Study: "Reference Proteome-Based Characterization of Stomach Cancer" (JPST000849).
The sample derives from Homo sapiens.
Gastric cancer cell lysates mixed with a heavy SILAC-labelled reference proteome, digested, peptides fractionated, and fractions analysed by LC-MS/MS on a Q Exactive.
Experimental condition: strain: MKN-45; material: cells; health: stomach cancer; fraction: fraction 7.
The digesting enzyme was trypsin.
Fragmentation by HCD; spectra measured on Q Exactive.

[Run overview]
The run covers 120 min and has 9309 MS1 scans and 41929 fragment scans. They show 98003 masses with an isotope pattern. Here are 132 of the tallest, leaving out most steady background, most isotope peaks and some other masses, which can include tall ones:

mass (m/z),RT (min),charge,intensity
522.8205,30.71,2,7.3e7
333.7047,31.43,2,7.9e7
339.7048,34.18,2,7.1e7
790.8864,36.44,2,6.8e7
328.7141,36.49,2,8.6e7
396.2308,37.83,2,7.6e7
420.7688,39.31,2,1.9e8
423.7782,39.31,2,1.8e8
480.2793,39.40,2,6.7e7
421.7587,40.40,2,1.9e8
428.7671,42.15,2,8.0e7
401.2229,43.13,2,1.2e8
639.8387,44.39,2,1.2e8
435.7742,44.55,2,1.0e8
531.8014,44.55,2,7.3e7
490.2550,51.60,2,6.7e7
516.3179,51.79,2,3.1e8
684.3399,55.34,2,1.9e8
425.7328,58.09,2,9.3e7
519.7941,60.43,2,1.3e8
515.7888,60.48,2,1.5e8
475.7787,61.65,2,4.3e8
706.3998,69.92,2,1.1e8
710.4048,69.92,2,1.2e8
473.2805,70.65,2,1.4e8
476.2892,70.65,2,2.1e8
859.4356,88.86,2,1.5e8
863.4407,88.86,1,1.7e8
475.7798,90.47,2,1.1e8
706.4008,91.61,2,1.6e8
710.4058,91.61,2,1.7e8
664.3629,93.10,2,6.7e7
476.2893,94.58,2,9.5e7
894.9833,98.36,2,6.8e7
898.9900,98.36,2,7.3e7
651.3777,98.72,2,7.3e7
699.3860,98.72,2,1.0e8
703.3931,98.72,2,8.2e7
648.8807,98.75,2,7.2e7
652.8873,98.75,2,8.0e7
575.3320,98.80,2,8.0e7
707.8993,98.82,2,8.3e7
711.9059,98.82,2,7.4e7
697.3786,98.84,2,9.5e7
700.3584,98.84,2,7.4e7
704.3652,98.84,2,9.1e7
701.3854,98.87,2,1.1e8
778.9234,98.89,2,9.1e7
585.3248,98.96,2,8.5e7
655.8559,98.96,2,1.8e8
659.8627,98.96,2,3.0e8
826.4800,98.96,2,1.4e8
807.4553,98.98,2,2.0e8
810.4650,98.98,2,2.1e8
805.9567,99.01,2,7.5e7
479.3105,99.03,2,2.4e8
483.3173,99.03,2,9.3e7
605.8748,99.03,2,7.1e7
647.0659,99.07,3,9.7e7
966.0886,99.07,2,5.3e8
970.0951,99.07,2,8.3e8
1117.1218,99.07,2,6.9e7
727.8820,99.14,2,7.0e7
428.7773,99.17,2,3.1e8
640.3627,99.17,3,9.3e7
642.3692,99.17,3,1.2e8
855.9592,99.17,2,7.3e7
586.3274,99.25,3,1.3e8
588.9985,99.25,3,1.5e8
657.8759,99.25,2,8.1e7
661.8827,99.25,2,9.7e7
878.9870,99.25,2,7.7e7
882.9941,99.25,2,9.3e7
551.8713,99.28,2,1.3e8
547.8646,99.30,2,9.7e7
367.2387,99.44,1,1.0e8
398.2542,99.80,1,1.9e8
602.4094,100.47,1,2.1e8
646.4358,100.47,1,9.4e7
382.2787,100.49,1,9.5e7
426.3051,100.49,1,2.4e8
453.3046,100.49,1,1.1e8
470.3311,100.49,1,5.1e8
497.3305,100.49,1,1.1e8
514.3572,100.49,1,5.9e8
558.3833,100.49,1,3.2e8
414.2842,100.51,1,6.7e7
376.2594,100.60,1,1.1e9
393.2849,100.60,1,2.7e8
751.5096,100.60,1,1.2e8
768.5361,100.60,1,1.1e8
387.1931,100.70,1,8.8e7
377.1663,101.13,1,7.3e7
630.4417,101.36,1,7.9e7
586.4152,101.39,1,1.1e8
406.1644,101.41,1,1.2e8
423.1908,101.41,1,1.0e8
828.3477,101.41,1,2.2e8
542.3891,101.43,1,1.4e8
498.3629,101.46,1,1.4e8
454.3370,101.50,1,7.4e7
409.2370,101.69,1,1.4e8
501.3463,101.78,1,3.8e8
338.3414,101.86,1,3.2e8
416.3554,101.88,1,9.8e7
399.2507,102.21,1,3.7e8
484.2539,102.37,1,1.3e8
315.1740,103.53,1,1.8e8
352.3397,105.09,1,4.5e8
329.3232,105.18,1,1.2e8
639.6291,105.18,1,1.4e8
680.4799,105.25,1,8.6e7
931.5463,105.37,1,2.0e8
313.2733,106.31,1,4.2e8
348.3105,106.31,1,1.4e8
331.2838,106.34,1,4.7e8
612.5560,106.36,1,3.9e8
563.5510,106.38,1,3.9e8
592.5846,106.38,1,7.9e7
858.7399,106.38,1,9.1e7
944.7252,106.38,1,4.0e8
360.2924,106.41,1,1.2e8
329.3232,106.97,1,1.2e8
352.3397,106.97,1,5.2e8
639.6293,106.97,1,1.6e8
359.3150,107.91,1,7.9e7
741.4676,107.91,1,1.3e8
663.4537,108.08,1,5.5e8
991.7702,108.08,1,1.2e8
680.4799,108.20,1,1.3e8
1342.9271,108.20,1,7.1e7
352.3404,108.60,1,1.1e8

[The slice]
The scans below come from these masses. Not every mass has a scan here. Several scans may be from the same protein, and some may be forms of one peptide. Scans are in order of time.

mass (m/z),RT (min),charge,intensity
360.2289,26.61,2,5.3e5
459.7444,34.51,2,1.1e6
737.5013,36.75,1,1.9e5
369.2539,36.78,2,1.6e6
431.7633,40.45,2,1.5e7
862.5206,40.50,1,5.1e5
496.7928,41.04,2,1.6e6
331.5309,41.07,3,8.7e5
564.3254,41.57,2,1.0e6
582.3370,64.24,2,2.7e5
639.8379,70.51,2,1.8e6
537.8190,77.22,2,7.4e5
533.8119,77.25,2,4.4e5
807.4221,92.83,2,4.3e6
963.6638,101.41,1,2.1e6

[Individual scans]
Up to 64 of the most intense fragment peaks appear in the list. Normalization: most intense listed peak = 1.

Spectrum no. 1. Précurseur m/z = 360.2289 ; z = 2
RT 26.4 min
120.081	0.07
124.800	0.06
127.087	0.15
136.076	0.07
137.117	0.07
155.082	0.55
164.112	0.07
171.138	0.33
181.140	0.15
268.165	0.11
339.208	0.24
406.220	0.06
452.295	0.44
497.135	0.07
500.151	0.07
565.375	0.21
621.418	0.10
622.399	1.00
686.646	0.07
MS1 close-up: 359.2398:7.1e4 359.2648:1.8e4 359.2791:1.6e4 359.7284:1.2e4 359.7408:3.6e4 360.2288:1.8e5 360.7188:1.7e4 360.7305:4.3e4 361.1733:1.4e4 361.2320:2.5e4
Peptide: PGLISAR(+6) (0.99)
Source protein: Isoform 2 of Artemin (ARTN, Q5T4W7-2)
Peak assignments: 127.087 a2 | 155.082 b2 | 164.112 y1-NH3 | 181.140 y1 | 268.165 b3 | 339.208 y3 | 452.295 y4 | 565.375 y5 | 622.399 y6

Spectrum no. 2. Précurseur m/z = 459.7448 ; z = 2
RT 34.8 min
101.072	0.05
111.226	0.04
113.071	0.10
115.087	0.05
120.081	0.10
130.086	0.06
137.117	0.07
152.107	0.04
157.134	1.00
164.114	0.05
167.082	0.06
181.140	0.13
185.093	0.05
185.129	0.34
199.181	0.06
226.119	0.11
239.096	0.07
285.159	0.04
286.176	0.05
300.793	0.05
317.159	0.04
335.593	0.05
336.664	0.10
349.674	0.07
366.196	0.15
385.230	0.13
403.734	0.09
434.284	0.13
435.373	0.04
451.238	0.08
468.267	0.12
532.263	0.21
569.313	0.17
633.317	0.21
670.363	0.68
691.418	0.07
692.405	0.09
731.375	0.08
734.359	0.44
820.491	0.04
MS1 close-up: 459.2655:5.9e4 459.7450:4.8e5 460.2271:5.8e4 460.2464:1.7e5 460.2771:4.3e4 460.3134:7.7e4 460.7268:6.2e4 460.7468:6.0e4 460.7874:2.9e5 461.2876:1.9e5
Peptide: ALTTM(ox)GFR(+6) (0.99)
Source protein: Sorcin (SRI, P30626)
Peak assignments: 120.081 F immonium | 157.134 a2 | 164.114 y1-NH3 | 181.140 y1 | 185.129 b2 | 285.159 y5-CH4SO^2 | 286.176 b3 | 317.159 y5^2 | 385.230 y3 | 451.238 precursor-NH3^2 | 468.267 y4-CH4SO | 532.263 y4 | 569.313 y5-CH4SO | 633.317 y5 | 670.363 y6-CH4SO | 734.359 y6

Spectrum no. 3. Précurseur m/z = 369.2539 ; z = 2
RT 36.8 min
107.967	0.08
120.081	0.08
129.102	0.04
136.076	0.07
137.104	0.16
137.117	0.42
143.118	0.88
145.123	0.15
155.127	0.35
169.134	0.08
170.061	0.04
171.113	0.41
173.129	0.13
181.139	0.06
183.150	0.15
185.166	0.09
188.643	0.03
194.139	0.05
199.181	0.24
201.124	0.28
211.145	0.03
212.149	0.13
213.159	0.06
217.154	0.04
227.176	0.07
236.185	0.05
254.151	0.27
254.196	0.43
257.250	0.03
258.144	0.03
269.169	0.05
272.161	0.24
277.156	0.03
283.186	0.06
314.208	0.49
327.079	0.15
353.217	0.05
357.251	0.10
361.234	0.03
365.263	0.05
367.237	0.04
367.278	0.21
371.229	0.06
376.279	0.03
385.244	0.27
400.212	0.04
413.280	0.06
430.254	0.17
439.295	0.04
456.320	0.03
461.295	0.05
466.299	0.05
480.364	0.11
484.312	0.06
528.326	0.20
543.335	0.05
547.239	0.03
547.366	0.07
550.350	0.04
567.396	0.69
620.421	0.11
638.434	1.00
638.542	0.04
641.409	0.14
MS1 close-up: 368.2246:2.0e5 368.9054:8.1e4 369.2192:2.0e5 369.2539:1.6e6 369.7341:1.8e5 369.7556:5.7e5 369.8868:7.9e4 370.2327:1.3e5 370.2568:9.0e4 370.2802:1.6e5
Peptide: VASLLVK(+8) (0.99)
Source protein: Hypoxanthine-guanine phosphoribosyltransferase (HPRT1, P00492) (or a close relative)
Peak assignments: 137.117 y1-H2O | 143.118 a2 | 155.127 y1 | 171.113 b2 | 173.129 int(SL-CO) | 185.166 int(LV-CO) | 199.181 int(LL-CO) | 201.124 int(SL) | 213.159 int(LV) | 227.176 int(LL) | 236.185 y2-H2O | 254.151 int(ASL-H2O) | 254.196 y2 | 258.144 b3 | 272.161 int(ASL) | 314.208 int(SLL) | 353.217 b4-H2O | 367.278 y3 | 371.229 b4 | 385.244 int(ASLL) | 456.320 a5 | 466.299 b5-H2O | 480.364 y4 | 484.312 b5 | 567.396 y5 | 620.421 y6-H2O | 638.434 y6

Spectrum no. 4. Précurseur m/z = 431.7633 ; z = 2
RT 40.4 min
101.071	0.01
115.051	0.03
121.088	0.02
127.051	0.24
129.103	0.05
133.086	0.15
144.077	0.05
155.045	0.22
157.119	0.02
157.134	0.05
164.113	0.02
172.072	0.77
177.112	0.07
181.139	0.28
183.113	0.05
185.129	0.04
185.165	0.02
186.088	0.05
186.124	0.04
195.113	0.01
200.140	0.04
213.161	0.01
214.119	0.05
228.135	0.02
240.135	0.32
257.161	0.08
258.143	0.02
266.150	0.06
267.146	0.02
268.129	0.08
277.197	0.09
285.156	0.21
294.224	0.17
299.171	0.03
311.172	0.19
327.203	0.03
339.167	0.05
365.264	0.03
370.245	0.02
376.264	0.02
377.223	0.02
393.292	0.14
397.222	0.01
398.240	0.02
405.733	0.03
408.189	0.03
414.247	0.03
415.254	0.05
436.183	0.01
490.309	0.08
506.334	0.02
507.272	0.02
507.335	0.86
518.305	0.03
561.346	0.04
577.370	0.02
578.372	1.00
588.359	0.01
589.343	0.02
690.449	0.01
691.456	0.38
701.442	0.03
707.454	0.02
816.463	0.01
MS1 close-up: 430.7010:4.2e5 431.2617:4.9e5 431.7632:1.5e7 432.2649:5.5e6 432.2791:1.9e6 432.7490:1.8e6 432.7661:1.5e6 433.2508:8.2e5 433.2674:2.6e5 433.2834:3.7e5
Peptide: GNLANVIR(+6) (0.99)
Source protein: ADP/ATP translocase 3 (SLC25A6, P12236) (or a close relative)
Peak assignments: 144.077 a2 | 155.045 b2-NH3 | 157.134 int(LA-CO) | 164.113 y1-NH3 | 172.072 b2 | 181.139 y1 | 185.129 int(LA) | 185.165 int(VI-CO) | 186.088 int(AN) | 186.124 int(NV-CO) | 200.140 int(NL-CO) | 213.161 int(VI) | 214.119 int(NV) | 228.135 int(NL) | 257.161 a3 | 267.146 b3-H2O | 268.129 b3-NH3 | 277.197 y2-NH3 | 285.156 b3 | 294.224 y2 | 299.171 int(NLA) | 327.203 int(NVI) | 339.167 b4-NH3 | 376.264 y3-NH3 | 393.292 y3 | 398.240 int(LANV) | 490.309 y4-NH3 | 507.335 y4 | 561.346 y5-NH3 | 578.372 y5 | 691.456 y6

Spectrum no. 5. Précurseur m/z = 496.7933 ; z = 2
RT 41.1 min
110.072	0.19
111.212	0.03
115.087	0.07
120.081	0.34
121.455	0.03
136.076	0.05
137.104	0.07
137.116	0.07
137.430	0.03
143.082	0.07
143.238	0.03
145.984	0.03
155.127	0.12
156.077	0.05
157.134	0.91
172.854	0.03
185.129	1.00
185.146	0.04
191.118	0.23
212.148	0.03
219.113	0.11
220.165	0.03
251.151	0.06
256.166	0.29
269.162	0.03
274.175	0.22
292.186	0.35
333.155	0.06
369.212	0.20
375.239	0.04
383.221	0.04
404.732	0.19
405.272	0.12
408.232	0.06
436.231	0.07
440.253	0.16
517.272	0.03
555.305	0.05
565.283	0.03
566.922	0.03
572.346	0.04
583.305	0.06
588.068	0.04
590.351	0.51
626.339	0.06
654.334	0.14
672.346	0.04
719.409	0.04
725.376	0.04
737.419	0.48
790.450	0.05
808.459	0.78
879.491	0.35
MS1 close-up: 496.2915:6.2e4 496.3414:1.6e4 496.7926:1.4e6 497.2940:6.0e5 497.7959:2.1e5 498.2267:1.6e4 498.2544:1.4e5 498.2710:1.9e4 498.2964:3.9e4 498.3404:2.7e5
Peptide: LAAFGQLHK(+8) (0.99)
Source protein: Interleukin enhancer-binding factor 3 (ILF3, Q12906)
Peak assignments: 110.072 H immonium | 115.087 int(AA-CO) | 120.081 F immonium | 137.116 y1-H2O | 143.082 int(AA) | 155.127 y1 | 157.134 a2 | 185.129 b2 | 191.118 int(AF-CO) | 219.113 int(AF) | 251.151 int(LH) | 256.166 b3 | 274.175 y2-H2O | 292.186 y2 | 333.155 int(FGQ) | 369.212 y6^2 | 404.732 y7^2 | 405.272 y3 | 436.231 int(GQLH) | 440.253 y8^2 | 590.351 y5 | 737.419 y6 | 808.459 y7 | 879.491 y8

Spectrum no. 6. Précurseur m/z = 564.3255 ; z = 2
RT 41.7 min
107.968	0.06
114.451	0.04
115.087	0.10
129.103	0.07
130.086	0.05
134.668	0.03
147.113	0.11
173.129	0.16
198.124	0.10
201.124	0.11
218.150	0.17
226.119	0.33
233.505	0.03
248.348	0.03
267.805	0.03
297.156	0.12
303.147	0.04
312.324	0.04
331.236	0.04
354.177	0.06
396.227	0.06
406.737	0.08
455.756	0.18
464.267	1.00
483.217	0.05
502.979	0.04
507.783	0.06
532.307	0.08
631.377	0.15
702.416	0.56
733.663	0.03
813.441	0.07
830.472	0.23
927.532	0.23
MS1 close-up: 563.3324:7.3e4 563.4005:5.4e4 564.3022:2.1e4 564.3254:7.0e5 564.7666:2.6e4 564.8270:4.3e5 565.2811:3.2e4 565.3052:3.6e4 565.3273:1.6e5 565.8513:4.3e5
Peptide: LSPQAVNSIAK (0.99)
Source protein: Sorcin (SRI, P30626)
Peak assignments: 129.103 y1-H2O | 130.086 y1-NH3 | 147.113 y1 | 173.129 a2 | 198.124 int(PQ-CO) | 201.124 b2 | 218.150 y2 | 226.119 int(PQ) | 297.156 int(PQA) | 331.236 y3 | 396.227 int(PQAV) | 406.737 y8-H2O^2 | 455.756 y9-NH3^2 | 464.267 y9^2 | 507.783 y10^2 | 532.307 y5 | 631.377 y6 | 702.416 y7 | 813.441 y8-NH3 | 830.472 y8 | 927.532 y9

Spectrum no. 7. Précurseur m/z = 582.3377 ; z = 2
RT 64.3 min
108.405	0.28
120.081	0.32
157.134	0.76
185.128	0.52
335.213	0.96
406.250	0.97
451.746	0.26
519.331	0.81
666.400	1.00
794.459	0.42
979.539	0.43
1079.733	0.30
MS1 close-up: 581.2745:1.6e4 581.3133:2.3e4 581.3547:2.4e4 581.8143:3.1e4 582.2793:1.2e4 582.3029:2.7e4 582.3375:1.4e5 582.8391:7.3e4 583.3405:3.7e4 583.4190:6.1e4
Peptide: ALANQFLAPGR(+6) (0.99)
Source protein: Vesicle transport protein USE1 (USE1, Q9NZ43)
Peak assignments: 120.081 F immonium | 157.134 a2 | 185.128 b2 | 335.213 y3 | 406.250 y4 | 519.331 y5 | 666.400 y6 | 794.459 y7 | 979.539 y9

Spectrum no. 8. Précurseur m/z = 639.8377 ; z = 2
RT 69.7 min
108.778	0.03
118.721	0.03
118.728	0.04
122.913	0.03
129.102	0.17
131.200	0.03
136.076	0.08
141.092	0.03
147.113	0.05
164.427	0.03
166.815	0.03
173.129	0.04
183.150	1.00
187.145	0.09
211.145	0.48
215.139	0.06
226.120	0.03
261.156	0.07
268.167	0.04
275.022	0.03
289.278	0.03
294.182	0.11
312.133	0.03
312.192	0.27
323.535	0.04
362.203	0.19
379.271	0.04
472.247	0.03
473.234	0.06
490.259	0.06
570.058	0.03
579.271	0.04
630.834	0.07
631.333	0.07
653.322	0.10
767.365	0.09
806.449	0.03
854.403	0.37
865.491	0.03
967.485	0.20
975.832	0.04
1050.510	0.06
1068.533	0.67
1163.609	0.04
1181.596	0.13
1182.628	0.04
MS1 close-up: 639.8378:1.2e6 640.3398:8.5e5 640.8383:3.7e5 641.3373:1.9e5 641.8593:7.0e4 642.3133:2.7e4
Peptide: PLTLSNYQTNK (0.99)
Source protein: Cystatin-B (CSTB, P04080)
Peak assignments: 129.102 y1-H2O | 136.076 Y immonium | 147.113 y1 | 183.150 a2 | 187.145 int(LT-CO) | 211.145 b2 | 215.139 int(LT) | 261.156 y2 | 294.182 b3-H2O | 312.192 b3 | 362.203 y3 | 472.247 y4-H2O | 473.234 y4-NH3 | 490.259 y4 | 630.834 precursor-H2O^2 | 631.333 precursor-NH3^2 | 653.322 y5 | 767.365 y6 | 854.403 y7 | 967.485 y8 | 1050.510 y9-H2O | 1068.533 y9 | 1163.609 y10-H2O

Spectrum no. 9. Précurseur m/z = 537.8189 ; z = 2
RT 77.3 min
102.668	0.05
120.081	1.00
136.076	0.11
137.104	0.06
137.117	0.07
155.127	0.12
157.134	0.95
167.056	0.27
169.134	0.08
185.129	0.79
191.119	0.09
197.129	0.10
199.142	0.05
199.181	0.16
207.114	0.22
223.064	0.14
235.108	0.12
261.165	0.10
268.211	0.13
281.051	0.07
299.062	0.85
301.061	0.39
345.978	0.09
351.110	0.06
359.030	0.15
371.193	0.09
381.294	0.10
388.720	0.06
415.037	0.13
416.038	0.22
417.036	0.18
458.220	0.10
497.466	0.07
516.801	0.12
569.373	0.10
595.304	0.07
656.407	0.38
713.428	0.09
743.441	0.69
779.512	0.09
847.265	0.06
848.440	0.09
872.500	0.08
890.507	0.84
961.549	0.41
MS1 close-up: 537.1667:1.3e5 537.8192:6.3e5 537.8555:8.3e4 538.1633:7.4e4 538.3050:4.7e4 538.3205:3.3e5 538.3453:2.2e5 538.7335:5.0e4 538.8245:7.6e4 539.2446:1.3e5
Peptide: IAFSSTSLLK(+8) (0.99)
Source protein: Acyl-coenzyme A thioesterase 9, mitochondrial (ACOT9, Q9Y305)
Peak assignments: 120.081 F immonium | 137.117 y1-H2O | 155.127 y1 | 157.134 a2 | 185.129 b2 | 207.114 int(FS-CO) | 235.108 int(FS) | 268.211 y2 | 381.294 y3 | 569.373 y5 | 656.407 y6 | 743.441 y7 | 872.500 y8-H2O | 890.507 y8 | 961.549 y9

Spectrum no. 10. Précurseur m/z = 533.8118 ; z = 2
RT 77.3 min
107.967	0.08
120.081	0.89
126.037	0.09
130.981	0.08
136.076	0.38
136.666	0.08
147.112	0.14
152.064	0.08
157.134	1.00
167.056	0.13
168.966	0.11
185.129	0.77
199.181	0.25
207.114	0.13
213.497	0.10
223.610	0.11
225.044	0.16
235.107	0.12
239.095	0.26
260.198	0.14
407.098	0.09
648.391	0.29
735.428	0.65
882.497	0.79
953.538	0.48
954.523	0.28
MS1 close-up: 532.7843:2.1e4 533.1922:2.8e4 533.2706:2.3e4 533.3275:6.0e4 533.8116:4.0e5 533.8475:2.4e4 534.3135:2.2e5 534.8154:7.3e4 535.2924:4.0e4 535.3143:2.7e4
Relative to scan 9, the neutral mass is about 8.01 Da lighter. Recurring here: scan 9's b2. Moved by the same mass: scan 9's y1 to 147.112, y2 to 260.198, y6 to 648.391, y7 to 735.428, y8 to 882.497.
Peptide: IAFSSTSLLK (0.99)
Source protein: Acyl-coenzyme A thioesterase 9, mitochondrial (ACOT9, Q9Y305)
Peak assignments: 120.081 F immonium | 147.112 y1 | 157.134 a2 | 185.129 b2 | 207.114 int(FS-CO) | 235.107 int(FS) | 260.198 y2 | 648.391 y6 | 735.428 y7 | 882.497 y8 | 953.538 y9

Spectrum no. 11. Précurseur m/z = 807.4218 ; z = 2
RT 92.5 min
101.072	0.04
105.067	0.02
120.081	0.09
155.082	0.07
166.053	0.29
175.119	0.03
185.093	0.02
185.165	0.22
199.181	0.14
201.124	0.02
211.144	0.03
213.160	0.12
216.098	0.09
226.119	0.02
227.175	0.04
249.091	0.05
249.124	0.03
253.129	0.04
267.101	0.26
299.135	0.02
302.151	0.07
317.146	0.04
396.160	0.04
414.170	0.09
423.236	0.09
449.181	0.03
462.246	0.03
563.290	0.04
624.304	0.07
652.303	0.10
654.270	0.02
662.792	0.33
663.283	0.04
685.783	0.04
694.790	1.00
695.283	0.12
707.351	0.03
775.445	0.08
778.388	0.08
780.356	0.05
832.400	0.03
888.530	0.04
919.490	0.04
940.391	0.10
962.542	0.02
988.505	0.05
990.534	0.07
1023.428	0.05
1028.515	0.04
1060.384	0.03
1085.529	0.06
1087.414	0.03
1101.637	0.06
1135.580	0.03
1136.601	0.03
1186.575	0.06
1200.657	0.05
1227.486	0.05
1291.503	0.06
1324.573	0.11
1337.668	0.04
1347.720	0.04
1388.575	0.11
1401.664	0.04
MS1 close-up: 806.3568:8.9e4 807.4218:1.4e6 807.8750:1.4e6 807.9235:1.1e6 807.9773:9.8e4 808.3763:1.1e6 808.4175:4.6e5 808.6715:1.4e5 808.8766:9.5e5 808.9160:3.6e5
Peptide: LVSQTGPVHAPIFTM(ox) (0.99)
Source protein: Interleukin enhancer-binding factor 3 (ILF3, Q12906)
Peak assignments: 101.072 Q immonium | 120.081 F immonium | 166.053 y1 | 185.165 a2 | 213.160 b2 | 249.091 y2-H2O | 267.101 y2 | 299.135 int(SQT-H2O) | 317.146 int(SQT) | 396.160 y3-H2O | 414.170 y3 | 624.304 y5 | 832.400 y7 | 919.490 b9 | 962.542 a10 | 990.534 b10 | 1028.515 y9 | 1085.529 y10 | 1186.575 y11 | 1200.657 b12 | 1337.668 y13-CH4SO | 1347.720 b13 | 1401.664 y13

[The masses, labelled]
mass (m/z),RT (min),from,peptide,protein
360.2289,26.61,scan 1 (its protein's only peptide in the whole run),PGLISAR(+6),ARTN (rests on one peptide)
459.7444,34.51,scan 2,ALTTM(ox)GFR(+6),SRI
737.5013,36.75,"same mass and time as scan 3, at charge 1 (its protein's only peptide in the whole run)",VASLLVK(+8),HPRT1 (or a close relative) (rests on one peptide)
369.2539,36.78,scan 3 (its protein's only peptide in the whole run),VASLLVK(+8),HPRT1 (or a close relative) (rests on one peptide)
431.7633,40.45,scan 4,GNLANVIR(+6),SLC25A6 (or a close relative)
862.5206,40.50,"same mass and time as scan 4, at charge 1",GNLANVIR(+6),SLC25A6 (or a close relative)
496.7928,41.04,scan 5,LAAFGQLHK(+8),ILF3
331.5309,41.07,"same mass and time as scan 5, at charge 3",LAAFGQLHK(+8),ILF3
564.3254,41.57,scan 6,LSPQAVNSIAK,SRI
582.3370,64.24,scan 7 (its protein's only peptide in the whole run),ALANQFLAPGR(+6),USE1 (rests on one peptide)
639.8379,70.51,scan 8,PLTLSNYQTNK,CSTB
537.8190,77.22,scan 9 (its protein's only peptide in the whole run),IAFSSTSLLK(+8),ACOT9 (rests on one peptide)
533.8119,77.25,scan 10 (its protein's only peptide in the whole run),IAFSSTSLLK,ACOT9 (rests on one peptide)
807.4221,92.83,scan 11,LVSQTGPVHAPIFTM(ox),ILF3
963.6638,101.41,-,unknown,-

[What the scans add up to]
- Scans 2 and 6: 2 peptides of Sorcin (SRI, P30626). These scans cover residues 128-146 of its 198 residues.
- Scans 5 and 11: 2 peptides of Interleukin enhancer-binding factor 3 (ILF3, Q12906). These scans cover residues 324-332 and 420-434 of its 894 residues.